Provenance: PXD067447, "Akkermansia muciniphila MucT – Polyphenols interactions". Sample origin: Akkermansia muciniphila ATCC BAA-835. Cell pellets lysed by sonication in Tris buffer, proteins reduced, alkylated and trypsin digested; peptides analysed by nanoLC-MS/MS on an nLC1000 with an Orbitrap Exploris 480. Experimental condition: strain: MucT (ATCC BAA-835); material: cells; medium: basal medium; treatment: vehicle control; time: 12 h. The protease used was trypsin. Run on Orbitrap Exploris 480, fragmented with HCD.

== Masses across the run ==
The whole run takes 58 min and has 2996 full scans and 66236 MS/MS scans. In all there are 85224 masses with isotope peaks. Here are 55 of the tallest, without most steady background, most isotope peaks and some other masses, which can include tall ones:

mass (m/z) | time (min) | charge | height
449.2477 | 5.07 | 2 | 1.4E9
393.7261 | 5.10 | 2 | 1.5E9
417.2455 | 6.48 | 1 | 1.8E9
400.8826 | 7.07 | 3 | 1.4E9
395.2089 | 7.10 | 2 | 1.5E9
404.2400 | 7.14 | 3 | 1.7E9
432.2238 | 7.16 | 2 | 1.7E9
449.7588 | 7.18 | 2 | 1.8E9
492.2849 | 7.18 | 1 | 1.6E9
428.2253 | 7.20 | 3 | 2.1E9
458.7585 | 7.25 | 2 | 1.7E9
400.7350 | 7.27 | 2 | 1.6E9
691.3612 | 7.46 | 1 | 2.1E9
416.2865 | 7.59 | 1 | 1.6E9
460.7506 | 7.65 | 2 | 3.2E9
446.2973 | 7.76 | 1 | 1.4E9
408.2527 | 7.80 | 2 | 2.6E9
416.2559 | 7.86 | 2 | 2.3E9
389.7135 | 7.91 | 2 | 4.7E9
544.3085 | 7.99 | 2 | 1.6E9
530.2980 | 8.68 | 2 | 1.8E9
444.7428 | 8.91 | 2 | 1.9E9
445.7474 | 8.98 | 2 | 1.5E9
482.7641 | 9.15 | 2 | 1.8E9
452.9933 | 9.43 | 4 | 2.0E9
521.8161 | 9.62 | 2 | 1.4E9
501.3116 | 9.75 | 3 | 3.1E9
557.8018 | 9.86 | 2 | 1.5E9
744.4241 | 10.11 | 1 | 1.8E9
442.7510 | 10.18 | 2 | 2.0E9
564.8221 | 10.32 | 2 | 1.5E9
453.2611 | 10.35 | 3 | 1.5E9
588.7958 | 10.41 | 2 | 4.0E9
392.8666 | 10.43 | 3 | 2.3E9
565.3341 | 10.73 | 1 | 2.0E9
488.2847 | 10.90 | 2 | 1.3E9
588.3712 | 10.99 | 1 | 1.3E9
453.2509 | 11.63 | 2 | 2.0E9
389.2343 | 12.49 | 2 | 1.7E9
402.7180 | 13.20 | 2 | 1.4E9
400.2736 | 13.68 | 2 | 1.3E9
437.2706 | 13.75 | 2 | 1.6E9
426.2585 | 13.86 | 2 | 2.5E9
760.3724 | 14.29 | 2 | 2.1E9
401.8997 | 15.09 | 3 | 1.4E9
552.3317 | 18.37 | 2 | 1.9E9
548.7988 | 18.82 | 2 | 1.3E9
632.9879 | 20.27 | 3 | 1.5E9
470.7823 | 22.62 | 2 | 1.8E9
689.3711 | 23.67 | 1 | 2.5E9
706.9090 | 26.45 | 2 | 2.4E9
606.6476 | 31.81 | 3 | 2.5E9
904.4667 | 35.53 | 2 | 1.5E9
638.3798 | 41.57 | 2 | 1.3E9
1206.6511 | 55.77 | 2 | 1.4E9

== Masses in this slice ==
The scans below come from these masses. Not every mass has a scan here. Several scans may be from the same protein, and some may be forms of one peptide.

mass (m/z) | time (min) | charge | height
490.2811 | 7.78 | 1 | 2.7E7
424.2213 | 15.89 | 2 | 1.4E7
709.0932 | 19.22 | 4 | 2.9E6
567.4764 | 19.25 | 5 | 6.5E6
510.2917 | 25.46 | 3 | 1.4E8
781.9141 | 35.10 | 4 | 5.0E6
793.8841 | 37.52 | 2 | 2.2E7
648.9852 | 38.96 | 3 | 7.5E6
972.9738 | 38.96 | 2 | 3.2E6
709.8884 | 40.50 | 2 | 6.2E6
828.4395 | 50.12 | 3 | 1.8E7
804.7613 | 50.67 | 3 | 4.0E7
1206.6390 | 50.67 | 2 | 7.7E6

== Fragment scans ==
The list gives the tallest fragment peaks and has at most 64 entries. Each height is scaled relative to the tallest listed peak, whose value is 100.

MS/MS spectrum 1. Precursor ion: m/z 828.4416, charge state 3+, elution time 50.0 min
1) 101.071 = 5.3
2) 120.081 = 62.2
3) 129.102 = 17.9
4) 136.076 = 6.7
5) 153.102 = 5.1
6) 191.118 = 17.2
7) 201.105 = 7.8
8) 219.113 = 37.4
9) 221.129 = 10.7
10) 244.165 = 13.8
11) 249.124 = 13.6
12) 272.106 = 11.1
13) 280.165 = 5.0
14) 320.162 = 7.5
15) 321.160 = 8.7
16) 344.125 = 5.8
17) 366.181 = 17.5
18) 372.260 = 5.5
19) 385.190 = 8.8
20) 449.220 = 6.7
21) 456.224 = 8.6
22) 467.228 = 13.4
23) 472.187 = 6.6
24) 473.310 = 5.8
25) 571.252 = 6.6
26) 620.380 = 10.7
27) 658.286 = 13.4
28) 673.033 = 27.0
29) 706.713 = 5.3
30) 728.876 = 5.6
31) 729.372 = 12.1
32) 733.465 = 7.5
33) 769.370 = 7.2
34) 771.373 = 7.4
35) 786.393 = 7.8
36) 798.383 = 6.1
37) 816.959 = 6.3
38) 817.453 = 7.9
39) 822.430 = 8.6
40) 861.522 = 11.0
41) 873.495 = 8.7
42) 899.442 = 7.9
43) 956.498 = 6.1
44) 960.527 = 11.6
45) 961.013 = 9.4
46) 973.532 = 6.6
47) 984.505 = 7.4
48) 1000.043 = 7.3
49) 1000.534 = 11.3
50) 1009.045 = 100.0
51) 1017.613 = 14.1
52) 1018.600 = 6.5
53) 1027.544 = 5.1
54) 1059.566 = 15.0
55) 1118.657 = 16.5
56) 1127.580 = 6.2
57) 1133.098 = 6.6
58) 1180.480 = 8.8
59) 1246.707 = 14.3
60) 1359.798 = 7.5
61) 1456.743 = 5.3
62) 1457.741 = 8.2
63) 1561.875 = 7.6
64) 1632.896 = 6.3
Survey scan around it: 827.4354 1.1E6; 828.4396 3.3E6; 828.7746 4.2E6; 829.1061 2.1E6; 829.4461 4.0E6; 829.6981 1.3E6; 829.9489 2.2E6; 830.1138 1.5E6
Putative peptide: FAFTPC[Propionamide]LASDIQTGVQLFTKPK
Estimated confidence: probable, 90%
Source protein: 3-dehydroquinate dehydratase (Amuc_1495, B2UL44)
Fragment matches: 244.165 [y_2]; 372.260 [y_3]; 473.310 [y_4]; 620.380 [y_5]; 733.465 [y_6]; 861.522 [y_7]; 1017.613 [y_9]; 1118.657 [y_10]; 1246.707 [y_11]; 1359.798 [y_12]; 1561.875 [y_14]; 1632.896 [y_15]; 816.959 [y_15^2+]; 873.495 [y_16^2+]; 960.527 [y_17^2+]; 1009.045 [y_18^2+]; 1059.566 [y_19^2+]; 706.713 [y_19^3+]; 1133.098 [y_20^2+]; 219.113 [b_2]; 366.181 [b_3]; 467.228 [b_4]; 129.102 [y_1-18]; 1000.043 [y_18-18^2+]; 1000.534 [y_18-17^2+]; 201.105 [b_2-18]; 449.220 [b_4-18]; 191.118 [a_2]; 822.430 [prec-18^3+]; 221.129 [internal FT-28]; 249.124 [internal FT]; 272.106 [internal PC[Propionamide]]; 320.162 [internal AFT]; 385.190 [internal PC[Propionamide]L]; 456.224 [internal PC[Propionamide]LA]; 658.286 [internal PC[Propionamide]LASD]; 101.071 [imm. Q]; 120.081 [imm. F]

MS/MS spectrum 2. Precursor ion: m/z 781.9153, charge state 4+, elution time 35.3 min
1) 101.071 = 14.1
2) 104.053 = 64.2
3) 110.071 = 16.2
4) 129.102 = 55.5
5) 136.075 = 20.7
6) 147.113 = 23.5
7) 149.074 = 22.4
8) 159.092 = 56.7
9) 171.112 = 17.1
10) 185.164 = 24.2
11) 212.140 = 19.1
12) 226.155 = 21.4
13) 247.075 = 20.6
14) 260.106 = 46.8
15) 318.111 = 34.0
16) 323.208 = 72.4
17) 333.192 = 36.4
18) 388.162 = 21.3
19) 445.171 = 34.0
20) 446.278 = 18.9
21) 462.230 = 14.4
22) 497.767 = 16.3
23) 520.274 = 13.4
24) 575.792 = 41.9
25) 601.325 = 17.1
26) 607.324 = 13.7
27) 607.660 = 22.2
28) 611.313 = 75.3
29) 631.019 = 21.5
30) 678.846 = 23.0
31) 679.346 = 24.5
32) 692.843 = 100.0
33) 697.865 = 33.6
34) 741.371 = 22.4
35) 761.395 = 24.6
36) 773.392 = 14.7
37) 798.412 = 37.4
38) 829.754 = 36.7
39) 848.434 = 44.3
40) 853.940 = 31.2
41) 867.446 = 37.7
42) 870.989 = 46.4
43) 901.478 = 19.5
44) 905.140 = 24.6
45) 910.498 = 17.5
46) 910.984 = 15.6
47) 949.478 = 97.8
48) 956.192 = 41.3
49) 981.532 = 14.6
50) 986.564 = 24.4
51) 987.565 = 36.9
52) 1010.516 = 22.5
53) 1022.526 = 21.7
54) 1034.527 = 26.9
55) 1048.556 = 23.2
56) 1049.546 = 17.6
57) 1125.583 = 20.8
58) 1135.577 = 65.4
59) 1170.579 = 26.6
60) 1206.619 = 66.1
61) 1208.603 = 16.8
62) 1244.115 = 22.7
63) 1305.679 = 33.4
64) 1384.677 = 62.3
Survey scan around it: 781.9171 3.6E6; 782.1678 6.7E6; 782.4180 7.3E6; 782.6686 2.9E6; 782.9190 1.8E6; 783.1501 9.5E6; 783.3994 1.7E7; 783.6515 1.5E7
Putative peptide: MQQIVREHQAYPPKIVASVTSWELWK
Estimated confidence: confident, 99%
Source protein: 3-dehydroquinate dehydratase (Amuc_1495, B2UL44)
Fragment matches: 147.113 [y_1]; 333.192 [y_2]; 446.278 [y_3]; 761.395 [y_5]; 848.434 [y_6]; 949.478 [y_7]; 1048.556 [y_8]; 1135.577 [y_9]; 1206.619 [y_10]; 1305.679 [y_11]; 870.989 [y_15^2+]; 260.106 [b_2]; 388.162 [b_3]; 1022.526 [b_8]; 575.792 [b_9^2+]; 611.313 [b_10^2+]; 1384.677 [b_11]; 692.843 [b_11^2+]; 462.230 [b_11^3+]; 741.371 [b_12^2+]; 853.940 [b_14^2+]; 910.498 [b_15^2+]; 607.324 [b_15^3+]; 129.102 [y_1-18]; 867.446 [b_7-18]; 901.478 [b_15-18^2+]; 171.112 [internal VA]; 226.155 [internal PK]; 323.208 [internal PPK]; 101.071 [imm. Q]; 104.053 [imm. M]; 110.071 [imm. H]; 136.075 [imm. Y]; 159.092 [imm. W]; 607.660 [b_15^3+ M+1]

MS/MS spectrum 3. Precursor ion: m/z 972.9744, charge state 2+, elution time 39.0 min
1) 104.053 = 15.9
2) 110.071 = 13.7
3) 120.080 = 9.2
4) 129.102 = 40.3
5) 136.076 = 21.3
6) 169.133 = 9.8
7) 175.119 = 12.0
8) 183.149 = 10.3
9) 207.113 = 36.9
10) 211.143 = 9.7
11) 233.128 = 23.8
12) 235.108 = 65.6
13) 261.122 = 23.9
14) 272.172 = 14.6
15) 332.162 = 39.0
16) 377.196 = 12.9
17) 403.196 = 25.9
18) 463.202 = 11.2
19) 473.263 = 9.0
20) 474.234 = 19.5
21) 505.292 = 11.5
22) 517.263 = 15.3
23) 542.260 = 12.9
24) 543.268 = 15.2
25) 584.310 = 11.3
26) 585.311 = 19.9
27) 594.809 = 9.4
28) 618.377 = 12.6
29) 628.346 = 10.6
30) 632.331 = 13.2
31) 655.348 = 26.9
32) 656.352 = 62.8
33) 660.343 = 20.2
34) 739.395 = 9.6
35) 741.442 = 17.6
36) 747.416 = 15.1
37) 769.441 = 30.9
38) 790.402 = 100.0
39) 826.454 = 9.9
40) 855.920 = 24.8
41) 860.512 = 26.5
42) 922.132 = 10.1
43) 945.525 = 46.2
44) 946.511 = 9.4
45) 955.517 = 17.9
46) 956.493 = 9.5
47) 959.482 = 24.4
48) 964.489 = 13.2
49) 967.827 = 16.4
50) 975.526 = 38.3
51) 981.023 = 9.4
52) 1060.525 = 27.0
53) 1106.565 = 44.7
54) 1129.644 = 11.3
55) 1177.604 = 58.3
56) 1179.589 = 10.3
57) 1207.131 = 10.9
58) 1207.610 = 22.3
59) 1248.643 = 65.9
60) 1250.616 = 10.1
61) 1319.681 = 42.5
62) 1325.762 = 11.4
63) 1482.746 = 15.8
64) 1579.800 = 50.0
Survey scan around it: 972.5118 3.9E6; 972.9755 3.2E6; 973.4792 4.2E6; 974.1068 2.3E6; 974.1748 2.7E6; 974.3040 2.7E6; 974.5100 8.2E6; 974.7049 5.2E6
Putative peptide: AYMPYAAAMDIEIKAMR
Estimated confidence: confident, 99%
Source protein: 3-dehydroquinate dehydratase (Amuc_1495, B2UL44)
Fragment matches: 175.119 [y_1]; 377.196 [y_3]; 505.292 [y_4]; 618.377 [y_5]; 747.416 [y_6]; 860.512 [y_7]; 975.526 [y_8]; 1106.565 [y_9]; 1177.604 [y_10]; 1248.643 [y_11]; 1319.681 [y_12]; 660.343 [y_12^2+]; 1482.746 [y_13]; 1579.800 [y_14]; 790.402 [y_14^2+]; 855.920 [y_15^2+]; 235.108 [b_2]; 463.202 [b_4]; 207.113 [a_2]; 233.128 [internal PY-28]; 261.122 [internal PY]; 332.162 [internal PYA]; 403.196 [internal PYAA]; 474.234 [internal PYAAA]; 104.053 [imm. M]; 136.076 [imm. Y]

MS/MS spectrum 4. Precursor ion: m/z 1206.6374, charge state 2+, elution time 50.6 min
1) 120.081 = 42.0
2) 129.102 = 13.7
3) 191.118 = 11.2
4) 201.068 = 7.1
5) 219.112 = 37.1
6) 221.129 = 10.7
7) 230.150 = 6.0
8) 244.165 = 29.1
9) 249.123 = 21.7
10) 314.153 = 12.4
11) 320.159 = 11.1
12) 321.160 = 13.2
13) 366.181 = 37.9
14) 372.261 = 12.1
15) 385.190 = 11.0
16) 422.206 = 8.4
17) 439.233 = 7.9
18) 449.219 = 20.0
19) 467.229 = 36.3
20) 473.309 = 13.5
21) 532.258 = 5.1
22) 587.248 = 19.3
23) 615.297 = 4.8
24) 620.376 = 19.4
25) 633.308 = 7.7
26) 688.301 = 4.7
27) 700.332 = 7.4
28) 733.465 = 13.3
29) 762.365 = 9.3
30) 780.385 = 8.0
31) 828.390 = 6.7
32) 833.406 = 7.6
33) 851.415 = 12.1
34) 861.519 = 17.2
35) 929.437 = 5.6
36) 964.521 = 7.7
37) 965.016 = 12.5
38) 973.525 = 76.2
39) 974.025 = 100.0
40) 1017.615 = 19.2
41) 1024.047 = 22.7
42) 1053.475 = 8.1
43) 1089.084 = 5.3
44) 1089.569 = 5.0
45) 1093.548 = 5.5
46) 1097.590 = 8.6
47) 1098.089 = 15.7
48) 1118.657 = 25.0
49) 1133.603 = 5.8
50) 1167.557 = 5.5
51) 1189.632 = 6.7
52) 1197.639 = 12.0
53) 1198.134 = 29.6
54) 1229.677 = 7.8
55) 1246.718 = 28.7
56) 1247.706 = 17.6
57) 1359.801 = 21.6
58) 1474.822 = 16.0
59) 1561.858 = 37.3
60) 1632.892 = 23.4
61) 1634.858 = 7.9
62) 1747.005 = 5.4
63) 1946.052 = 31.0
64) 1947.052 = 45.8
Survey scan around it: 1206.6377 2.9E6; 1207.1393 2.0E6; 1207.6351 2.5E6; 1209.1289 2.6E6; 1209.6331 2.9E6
Compared with scan 1, this peptide measures about 71.04 Da lighter. The peaks in common include that scan's y_6, y_7, y_9, y_10, y_11, y_12, y_14 and y_15. Shifted by that mass, divided by the ion's charge: that scan's y_18^2+ to 973.525, y_19^2+ to 1024.047, y_20^2+ to 1097.590.
Putative peptide: FAFTPCLASDIQTGVQLFTKPK
Estimated confidence: confident, 99%
Source protein: 3-dehydroquinate dehydratase (Amuc_1495, B2UL44)
Fragment matches: 244.165 [y_2]; 372.261 [y_3]; 473.309 [y_4]; 620.376 [y_5]; 733.465 [y_6]; 861.519 [y_7]; 1017.615 [y_9]; 1118.657 [y_10]; 1246.718 [y_11]; 1359.801 [y_12]; 1474.822 [y_13]; 1561.858 [y_14]; 1632.892 [y_15]; 1946.052 [y_18]; 973.525 [y_18^2+]; 1024.047 [y_19^2+]; 1097.590 [y_20^2+]; 219.112 [b_2]; 366.181 [b_3]; 467.229 [b_4]; 780.385 [b_7]; 851.415 [b_8]; 1053.475 [b_10]; 129.102 [y_1-18]; 1229.677 [y_11-17]; 964.521 [y_18-18^2+]; 965.016 [y_18-17^2+]; 1089.084 [y_20-17^2+]; 449.219 [b_4-18]; 762.365 [b_7-18]; 833.406 [b_8-18]; 191.118 [a_2]; 439.233 [a_4]; 1197.639 [prec-18^2+]; 1198.134 [prec-17^2+]; 201.068 [internal PC]; 221.129 [internal FT-28]; 230.150 [internal TK]; 249.123 [internal FT]; 314.153 [internal PCL]; 320.159 [internal AFT]; 385.190 [internal PCLA]; 587.248 [internal PCLASD]; 120.081 [imm. F]; 974.025 [y_18^2+ M+1]; 1098.089 [y_20^2+ M+1]; 1947.052 [y_18 M+1]

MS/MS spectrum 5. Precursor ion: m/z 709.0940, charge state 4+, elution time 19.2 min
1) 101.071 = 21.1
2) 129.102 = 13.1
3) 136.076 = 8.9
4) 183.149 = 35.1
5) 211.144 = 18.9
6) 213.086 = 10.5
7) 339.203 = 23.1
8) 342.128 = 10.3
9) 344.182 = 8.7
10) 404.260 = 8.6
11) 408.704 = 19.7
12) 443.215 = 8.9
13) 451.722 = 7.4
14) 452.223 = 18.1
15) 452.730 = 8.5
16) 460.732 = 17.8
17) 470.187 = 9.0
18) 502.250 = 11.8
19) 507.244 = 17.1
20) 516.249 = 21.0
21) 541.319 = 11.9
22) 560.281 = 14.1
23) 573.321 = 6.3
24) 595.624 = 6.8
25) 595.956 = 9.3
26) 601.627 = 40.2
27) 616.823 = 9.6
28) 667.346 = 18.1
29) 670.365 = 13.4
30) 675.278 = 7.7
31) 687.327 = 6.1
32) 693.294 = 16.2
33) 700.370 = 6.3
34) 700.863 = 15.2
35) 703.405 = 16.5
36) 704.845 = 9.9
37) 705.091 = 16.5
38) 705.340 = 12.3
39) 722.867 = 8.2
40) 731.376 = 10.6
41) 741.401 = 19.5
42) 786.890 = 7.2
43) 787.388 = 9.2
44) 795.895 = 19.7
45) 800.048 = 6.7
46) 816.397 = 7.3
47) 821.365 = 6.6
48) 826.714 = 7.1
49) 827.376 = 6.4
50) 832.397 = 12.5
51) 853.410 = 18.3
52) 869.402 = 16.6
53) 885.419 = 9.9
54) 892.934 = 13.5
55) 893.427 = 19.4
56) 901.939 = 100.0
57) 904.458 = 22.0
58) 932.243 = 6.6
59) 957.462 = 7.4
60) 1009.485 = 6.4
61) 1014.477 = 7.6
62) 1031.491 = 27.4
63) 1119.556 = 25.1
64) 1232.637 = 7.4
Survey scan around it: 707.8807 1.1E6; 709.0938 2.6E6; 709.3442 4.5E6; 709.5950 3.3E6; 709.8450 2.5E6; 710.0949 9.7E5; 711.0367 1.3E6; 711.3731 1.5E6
Putative peptide: PLQPHNESQPDEQTLSQYAEHTRK
Estimated confidence: confident, 99%
Source protein: RNA polymerase, sigma-24 subunit, ECF subfamily (Amuc_1517, B2ULF1)
Fragment matches: 404.260 [y_3]; 541.319 [y_4]; 670.365 [y_5]; 741.401 [y_6]; 904.458 [y_7]; 452.730 [y_7^2+]; 1119.556 [y_9]; 560.281 [y_9^2+]; 1232.637 [y_10]; 616.823 [y_10^2+]; 667.346 [y_11^2+]; 731.376 [y_12^2+]; 795.895 [y_13^2+]; 853.410 [y_14^2+]; 901.939 [y_15^2+]; 601.627 [y_15^3+]; 1009.485 [y_17^2+]; 832.397 [y_21^3+]; 211.144 [b_2]; 339.203 [b_3]; 344.182 [b_6^2+]; 816.397 [b_7]; 408.704 [b_7^2+]; 452.223 [b_8^2+]; 1031.491 [b_9]; 516.249 [b_9^2+]; 129.102 [y_1-18]; 722.867 [y_12-17^2+]; 786.890 [y_13-18^2+]; 787.388 [y_13-17^2+]; 892.934 [y_15-18^2+]; 893.427 [y_15-17^2+]; 957.462 [y_16-17^2+]; 885.419 [b_8-18]; 443.215 [b_8-18^2+]; 507.244 [b_9-18^2+]; 183.149 [a_2]; 213.086 [internal PD]; 342.128 [internal PDE]; 470.187 [internal QPDE]; 693.294 [internal PHNESQ]; 101.071 [imm. Q]; 136.076 [imm. Y]

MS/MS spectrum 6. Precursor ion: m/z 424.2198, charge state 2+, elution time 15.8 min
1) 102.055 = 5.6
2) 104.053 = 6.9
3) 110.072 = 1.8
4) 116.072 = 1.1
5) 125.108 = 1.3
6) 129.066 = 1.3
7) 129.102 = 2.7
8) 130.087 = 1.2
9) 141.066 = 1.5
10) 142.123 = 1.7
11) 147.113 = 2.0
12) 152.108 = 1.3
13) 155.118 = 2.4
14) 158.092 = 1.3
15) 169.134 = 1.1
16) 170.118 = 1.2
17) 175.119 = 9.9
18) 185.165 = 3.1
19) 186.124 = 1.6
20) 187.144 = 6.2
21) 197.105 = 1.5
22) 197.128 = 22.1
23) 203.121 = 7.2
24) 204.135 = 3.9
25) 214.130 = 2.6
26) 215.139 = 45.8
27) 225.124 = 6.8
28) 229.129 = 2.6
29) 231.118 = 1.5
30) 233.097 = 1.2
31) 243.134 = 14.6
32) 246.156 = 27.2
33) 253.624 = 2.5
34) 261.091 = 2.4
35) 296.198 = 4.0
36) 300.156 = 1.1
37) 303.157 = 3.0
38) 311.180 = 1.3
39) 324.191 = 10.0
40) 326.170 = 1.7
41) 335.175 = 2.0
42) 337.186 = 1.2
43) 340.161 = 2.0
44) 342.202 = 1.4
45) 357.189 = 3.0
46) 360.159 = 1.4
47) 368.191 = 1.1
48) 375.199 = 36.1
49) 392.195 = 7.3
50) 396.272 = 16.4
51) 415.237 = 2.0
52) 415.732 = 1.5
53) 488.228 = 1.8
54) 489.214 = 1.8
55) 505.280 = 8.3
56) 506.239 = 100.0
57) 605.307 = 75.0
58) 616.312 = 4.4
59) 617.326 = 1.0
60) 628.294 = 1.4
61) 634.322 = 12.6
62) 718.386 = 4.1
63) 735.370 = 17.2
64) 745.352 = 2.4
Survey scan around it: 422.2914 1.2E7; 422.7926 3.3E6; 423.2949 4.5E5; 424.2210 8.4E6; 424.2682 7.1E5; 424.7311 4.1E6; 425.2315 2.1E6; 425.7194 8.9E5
Putative peptide: ELVMEAR
Estimated confidence: confident, 99%
Source protein: 3-dehydroquinate dehydratase (Amuc_1495, B2UL44)
Fragment matches: 175.119 [y_1]; 246.156 [y_2]; 375.199 [y_3]; 506.239 [y_4]; 253.624 [y_4^2+]; 605.307 [y_5]; 303.157 [y_5^2+]; 718.386 [y_6]; 243.134 [b_2]; 342.202 [b_3]; 158.092 [y_1-17]; 229.129 [y_2-17]; 357.189 [y_3-18]; 488.228 [y_4-18]; 489.214 [y_4-17]; 225.124 [b_2-18]; 324.191 [b_3-18]; 102.055 [a_1]; 215.139 [a_2]; 203.121 [internal VM-28]; 231.118 [internal VM]; 233.097 [internal ME-28]; 261.091 [internal ME]; 360.159 [internal VME]; 104.053 [imm. M]

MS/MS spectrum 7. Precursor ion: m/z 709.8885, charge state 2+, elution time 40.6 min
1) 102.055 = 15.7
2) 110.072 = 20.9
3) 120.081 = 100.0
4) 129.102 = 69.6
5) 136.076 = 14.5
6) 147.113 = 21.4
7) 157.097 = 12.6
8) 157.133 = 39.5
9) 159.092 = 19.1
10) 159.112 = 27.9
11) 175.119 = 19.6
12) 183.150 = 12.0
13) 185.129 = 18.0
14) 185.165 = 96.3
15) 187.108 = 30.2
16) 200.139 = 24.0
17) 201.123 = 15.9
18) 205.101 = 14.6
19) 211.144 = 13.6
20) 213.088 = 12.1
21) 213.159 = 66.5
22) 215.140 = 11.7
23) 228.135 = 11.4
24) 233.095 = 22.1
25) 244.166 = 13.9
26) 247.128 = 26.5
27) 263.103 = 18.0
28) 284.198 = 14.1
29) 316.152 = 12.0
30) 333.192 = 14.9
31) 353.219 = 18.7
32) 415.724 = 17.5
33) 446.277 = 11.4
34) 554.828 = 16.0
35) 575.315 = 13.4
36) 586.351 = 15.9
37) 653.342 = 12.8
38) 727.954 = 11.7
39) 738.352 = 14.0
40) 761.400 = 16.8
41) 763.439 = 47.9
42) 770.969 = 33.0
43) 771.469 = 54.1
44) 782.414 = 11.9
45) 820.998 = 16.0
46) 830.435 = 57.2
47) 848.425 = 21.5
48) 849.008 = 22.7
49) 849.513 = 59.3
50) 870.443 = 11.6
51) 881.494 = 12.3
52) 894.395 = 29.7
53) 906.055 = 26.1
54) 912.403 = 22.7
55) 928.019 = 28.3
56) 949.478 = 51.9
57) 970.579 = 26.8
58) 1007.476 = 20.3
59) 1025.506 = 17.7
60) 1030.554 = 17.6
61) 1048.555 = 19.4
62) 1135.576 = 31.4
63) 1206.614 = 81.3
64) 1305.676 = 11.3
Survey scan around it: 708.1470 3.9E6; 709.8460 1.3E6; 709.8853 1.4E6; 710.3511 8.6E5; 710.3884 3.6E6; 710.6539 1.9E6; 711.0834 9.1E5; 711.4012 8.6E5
Compared with scan 2, this peptide measures about 1705.87 Da lighter. Shared peaks include scan 2's y_3, y_5, y_6, y_7, y_8, y_9, y_10 and y_11.
Putative peptide: IVASVTSWELWK
Estimated confidence: confident, 99%
Source protein: 3-dehydroquinate dehydratase (Amuc_1495, B2UL44)
Fragment matches: 147.113 [y_1]; 333.192 [y_2]; 446.277 [y_3]; 575.315 [y_4]; 761.400 [y_5]; 848.425 [y_6]; 949.478 [y_7]; 1048.555 [y_8]; 1135.576 [y_9]; 1206.614 [y_10]; 1305.676 [y_11]; 653.342 [y_11^2+]; 213.159 [b_2]; 284.198 [b_3]; 129.102 [y_1-18]; 353.219 [b_4-18]; 185.165 [a_2]; 102.055 [imm. E]; 159.092 [imm. W]

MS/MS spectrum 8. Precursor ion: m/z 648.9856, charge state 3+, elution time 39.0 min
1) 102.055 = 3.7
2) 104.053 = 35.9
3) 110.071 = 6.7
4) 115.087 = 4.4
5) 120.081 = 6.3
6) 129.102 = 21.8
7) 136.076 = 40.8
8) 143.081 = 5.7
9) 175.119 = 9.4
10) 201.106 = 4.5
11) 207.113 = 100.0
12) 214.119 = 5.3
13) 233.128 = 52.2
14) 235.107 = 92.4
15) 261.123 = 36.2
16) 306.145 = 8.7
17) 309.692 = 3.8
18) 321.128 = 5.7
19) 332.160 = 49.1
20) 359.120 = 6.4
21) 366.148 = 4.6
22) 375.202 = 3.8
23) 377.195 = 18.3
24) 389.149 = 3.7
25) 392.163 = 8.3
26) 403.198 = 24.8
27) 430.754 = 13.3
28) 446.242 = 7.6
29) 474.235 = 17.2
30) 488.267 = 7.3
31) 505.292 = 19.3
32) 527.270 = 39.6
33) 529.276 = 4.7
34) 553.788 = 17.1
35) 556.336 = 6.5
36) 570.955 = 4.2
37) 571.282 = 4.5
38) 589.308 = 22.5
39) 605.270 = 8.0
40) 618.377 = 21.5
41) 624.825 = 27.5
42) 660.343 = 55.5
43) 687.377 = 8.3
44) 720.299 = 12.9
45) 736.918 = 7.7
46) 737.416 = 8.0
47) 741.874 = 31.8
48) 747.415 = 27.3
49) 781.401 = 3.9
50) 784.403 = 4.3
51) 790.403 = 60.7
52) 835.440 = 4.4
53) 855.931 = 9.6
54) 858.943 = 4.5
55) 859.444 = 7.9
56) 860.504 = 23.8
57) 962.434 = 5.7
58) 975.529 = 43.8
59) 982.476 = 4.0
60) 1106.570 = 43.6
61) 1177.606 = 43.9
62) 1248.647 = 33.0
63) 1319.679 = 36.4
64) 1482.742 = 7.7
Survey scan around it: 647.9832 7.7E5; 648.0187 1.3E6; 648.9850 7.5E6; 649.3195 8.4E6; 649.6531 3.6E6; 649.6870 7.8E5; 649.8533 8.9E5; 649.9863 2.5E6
Same neutral mass as scan 3, at another charge and at about the same time. Recurring here: scan 3's y_9, y_10, y_11, y_12, y_12^2+, y_13, y_14^2+ and y_15^2+.
Putative peptide: AYMPYAAAMDIEIKAMR
Estimated confidence: confident, 99%
Source protein: 3-dehydroquinate dehydratase (Amuc_1495, B2UL44)
Fragment matches: 175.119 [y_1]; 377.195 [y_3]; 505.292 [y_4]; 618.377 [y_5]; 309.692 [y_5^2+]; 747.415 [y_6]; 860.504 [y_7]; 430.754 [y_7^2+]; 975.529 [y_8]; 488.267 [y_8^2+]; 1106.570 [y_9]; 553.788 [y_9^2+]; 1177.606 [y_10]; 589.308 [y_10^2+]; 1248.647 [y_11]; 624.825 [y_11^2+]; 1319.679 [y_12]; 660.343 [y_12^2+]; 1482.742 [y_13]; 741.874 [y_13^2+]; 790.403 [y_14^2+]; 527.270 [y_14^3+]; 855.931 [y_15^2+]; 235.107 [b_2]; 366.148 [b_3]; 781.401 [y_14-18^2+]; 207.113 [a_2]; 115.087 [internal AA-28]; 143.081 [internal AA]; 214.119 [internal AAA]; 233.128 [internal PY-28]; 261.123 [internal PY]; 306.145 [internal YAA]; 332.160 [internal PYA]; 389.149 [internal AAMD]; 392.163 [internal YMP]; 403.198 [internal PYAA]; 474.235 [internal PYAAA]; 605.270 [internal PYAAAM]; 102.055 [imm. E]; 104.053 [imm. M]; 136.076 [imm. Y]

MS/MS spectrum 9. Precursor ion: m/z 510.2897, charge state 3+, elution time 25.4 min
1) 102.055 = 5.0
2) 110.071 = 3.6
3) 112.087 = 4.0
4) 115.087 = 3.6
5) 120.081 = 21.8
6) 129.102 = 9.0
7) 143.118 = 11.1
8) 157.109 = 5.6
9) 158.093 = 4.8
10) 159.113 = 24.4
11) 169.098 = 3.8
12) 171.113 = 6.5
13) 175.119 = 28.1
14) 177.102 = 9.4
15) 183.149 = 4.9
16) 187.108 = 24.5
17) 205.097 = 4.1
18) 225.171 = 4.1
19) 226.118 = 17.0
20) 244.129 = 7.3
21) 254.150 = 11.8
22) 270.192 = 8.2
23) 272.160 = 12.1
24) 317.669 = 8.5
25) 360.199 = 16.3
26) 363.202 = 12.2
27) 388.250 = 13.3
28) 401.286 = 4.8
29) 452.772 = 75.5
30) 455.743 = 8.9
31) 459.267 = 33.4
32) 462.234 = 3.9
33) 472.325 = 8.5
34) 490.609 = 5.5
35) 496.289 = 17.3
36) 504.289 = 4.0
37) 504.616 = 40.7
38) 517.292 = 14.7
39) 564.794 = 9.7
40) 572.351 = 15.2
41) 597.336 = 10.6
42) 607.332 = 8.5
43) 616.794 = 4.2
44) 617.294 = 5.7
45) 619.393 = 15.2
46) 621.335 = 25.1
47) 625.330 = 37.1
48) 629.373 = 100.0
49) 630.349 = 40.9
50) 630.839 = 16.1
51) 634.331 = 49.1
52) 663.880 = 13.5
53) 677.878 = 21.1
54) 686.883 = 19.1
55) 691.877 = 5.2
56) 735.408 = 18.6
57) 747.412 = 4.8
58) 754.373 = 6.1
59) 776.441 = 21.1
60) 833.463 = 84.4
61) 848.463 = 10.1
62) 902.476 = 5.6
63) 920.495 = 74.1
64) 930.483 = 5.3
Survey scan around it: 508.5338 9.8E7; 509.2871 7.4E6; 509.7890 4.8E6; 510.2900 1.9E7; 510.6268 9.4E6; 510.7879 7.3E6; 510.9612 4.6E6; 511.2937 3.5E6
Putative peptide: RIPEEERFALLR
Estimated confidence: confident, 99%
Source protein: 3-dehydroquinate dehydratase (Amuc_1495, B2UL44)
Fragment matches: 175.119 [y_1]; 401.286 [y_3]; 472.325 [y_4]; 619.393 [y_5]; 388.250 [y_6^2+]; 452.772 [y_7^2+]; 517.292 [y_8^2+]; 686.883 [y_11^2+]; 270.192 [b_2]; 496.289 [b_4]; 625.330 [b_5]; 754.373 [b_6]; 455.743 [b_7^2+]; 564.794 [b_9^2+]; 621.335 [b_10^2+]; 677.878 [b_11^2+]; 157.109 [y_1-18]; 158.093 [y_1-17]; 597.336 [a_5]; 504.289 [prec-18^3+]; 504.616 [prec-17^3+]; 102.055 [imm. E]; 112.087 [imm. R-17]; 120.081 [imm. F]

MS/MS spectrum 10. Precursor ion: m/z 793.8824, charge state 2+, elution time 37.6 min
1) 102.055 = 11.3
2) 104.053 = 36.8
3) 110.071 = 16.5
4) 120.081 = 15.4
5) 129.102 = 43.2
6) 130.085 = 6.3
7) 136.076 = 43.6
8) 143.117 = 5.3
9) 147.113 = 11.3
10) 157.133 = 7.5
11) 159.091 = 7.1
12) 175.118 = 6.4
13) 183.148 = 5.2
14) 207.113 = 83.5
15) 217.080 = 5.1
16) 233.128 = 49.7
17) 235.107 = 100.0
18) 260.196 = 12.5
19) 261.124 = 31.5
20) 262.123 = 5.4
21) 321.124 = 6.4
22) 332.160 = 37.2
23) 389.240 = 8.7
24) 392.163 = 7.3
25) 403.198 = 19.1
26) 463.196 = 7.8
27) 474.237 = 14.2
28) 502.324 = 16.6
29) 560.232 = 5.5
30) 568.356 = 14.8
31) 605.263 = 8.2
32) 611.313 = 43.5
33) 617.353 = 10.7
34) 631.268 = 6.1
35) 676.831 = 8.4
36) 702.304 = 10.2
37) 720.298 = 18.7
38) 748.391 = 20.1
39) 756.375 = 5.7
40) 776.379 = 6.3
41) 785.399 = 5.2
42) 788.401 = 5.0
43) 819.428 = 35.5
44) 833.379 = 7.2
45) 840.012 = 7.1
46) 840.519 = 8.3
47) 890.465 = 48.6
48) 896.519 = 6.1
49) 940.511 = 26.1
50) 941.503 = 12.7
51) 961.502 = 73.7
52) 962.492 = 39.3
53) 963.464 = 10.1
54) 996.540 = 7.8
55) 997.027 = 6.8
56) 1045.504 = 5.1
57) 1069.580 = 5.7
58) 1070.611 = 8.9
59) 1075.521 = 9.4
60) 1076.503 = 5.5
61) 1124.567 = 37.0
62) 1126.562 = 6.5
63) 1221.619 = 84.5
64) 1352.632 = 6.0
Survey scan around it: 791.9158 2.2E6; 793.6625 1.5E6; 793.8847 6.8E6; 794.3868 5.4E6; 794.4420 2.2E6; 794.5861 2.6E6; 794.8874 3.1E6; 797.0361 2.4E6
Relative to scan 3, this peptide measures about 358.18 Da lighter. Recurring here: scan 3's b_2. Moved by the same mass: that scan's y_4 to 147.113 (y_1 here), y_5 to 260.196 (y_2 here), y_6 to 389.240 (y_3 here), y_7 to 502.324 (y_4 here), y_8 to 617.353 (y_5 here).
Putative peptide: AYMPYAAAMDIEIK
Estimated confidence: confident, 99%
Source protein: 3-dehydroquinate dehydratase (Amuc_1495, B2UL44)
Fragment matches: 147.113 [y_1]; 260.196 [y_2]; 389.240 [y_3]; 502.324 [y_4]; 617.353 [y_5]; 748.391 [y_6]; 819.428 [y_7]; 890.465 [y_8]; 961.502 [y_9]; 1124.567 [y_10]; 1221.619 [y_11]; 611.313 [y_11^2+]; 676.831 [y_12^2+]; 235.107 [b_2]; 129.102 [y_1-18]; 130.085 [y_1-17]; 207.113 [a_2]; 233.128 [internal PY-28]; 261.124 [internal PY]; 332.160 [internal PYA]; 392.163 [internal YMP]; 403.198 [internal PYAA]; 474.237 [internal PYAAA]; 102.055 [imm. E]; 104.053 [imm. M]; 136.076 [imm. Y]

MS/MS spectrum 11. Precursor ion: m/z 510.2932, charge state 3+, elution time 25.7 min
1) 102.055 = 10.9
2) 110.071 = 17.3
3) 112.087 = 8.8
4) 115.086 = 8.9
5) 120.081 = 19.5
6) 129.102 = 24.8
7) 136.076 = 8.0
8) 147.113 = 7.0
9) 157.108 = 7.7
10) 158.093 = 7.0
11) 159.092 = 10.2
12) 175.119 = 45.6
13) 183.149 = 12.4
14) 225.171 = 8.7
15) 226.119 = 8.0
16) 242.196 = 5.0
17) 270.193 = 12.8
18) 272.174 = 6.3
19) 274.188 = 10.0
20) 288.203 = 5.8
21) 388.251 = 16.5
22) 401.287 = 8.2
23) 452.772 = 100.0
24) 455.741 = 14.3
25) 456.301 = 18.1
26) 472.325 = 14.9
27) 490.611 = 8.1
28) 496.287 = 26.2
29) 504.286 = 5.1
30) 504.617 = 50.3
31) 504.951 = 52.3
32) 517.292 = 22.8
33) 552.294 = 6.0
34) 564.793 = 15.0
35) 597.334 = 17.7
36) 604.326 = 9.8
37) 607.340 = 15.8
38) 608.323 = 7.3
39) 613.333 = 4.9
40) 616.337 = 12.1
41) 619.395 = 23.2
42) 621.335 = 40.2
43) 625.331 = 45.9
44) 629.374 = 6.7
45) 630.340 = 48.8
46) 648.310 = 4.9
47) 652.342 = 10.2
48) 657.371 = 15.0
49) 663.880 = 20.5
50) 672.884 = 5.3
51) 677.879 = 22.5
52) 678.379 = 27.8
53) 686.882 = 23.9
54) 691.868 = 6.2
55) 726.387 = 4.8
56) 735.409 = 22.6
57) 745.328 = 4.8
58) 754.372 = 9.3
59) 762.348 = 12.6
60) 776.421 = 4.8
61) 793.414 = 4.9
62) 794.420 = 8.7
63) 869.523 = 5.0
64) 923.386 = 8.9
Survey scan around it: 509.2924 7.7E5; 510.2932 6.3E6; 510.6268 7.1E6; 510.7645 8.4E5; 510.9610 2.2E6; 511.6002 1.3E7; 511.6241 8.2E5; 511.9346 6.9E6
The same precursor as scan 9 and at about the same time. Recurring here: that scan's y_1, y_3, y_4, y_5, y_6^2+, y_7^2+, y_8^2+ and y_11^2+.
Putative peptide: RIPEEERFALLR
Estimated confidence: confident, 99%
Source protein: 3-dehydroquinate dehydratase (Amuc_1495, B2UL44)
Fragment matches: 175.119 [y_1]; 288.203 [y_2]; 401.287 [y_3]; 472.325 [y_4]; 619.395 [y_5]; 388.251 [y_6^2+]; 452.772 [y_7^2+]; 517.292 [y_8^2+]; 630.340 [y_10^2+]; 686.882 [y_11^2+]; 270.193 [b_2]; 496.287 [b_4]; 625.331 [b_5]; 754.372 [b_6]; 455.741 [b_7^2+]; 564.793 [b_9^2+]; 621.335 [b_10^2+]; 677.879 [b_11^2+]; 157.108 [y_1-18]; 158.093 [y_1-17]; 242.196 [a_2]; 597.334 [a_5]; 504.286 [prec-18^3+]; 504.617 [prec-17^3+]; 102.055 [imm. E]; 112.087 [imm. R-17]; 120.081 [imm. F]; 504.951 [prec-17^3+ M+1]; 678.379 [b_11^2+ M+1]

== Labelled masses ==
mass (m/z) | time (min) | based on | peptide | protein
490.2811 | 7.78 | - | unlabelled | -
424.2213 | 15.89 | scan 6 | ELVMEAR | 3-dehydroquinate dehydratase (B2UL44)
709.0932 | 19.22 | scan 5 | PLQPHNESQPDEQTLSQYAEHTRK | RNA polymerase, sigma-24 subunit, ECF subfamily (B2ULF1)
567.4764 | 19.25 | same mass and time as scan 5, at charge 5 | PLQPHNESQPDEQTLSQYAEHTRK | RNA polymerase, sigma-24 subunit, ECF subfamily (B2ULF1)
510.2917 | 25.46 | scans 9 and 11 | RIPEEERFALLR | 3-dehydroquinate dehydratase (B2UL44)
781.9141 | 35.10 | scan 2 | MQQIVREHQAYPPKIVASVTSWELWK | 3-dehydroquinate dehydratase (B2UL44)
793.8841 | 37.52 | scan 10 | AYMPYAAAMDIEIK | 3-dehydroquinate dehydratase (B2UL44)
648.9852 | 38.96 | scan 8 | AYMPYAAAMDIEIKAMR | 3-dehydroquinate dehydratase (B2UL44)
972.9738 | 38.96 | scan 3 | AYMPYAAAMDIEIKAMR | 3-dehydroquinate dehydratase (B2UL44)
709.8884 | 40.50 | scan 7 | IVASVTSWELWK | 3-dehydroquinate dehydratase (B2UL44)
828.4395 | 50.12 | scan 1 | FAFTPC[Propionamide]LASDIQTGVQLFTKPK | 3-dehydroquinate dehydratase (B2UL44)
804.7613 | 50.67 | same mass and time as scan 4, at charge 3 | FAFTPCLASDIQTGVQLFTKPK | 3-dehydroquinate dehydratase (B2UL44)
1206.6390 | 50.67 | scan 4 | FAFTPCLASDIQTGVQLFTKPK | 3-dehydroquinate dehydratase (B2UL44)

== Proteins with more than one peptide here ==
- Scans 1, 2, 3, 4, 6, 7, 8, 9, 10 and 11: 7 peptides of 3-dehydroquinate dehydratase (Amuc_1495, B2UL44). These scans cover residues 1-26, 79-107, 111-117 and 156-177 of its 235 residues.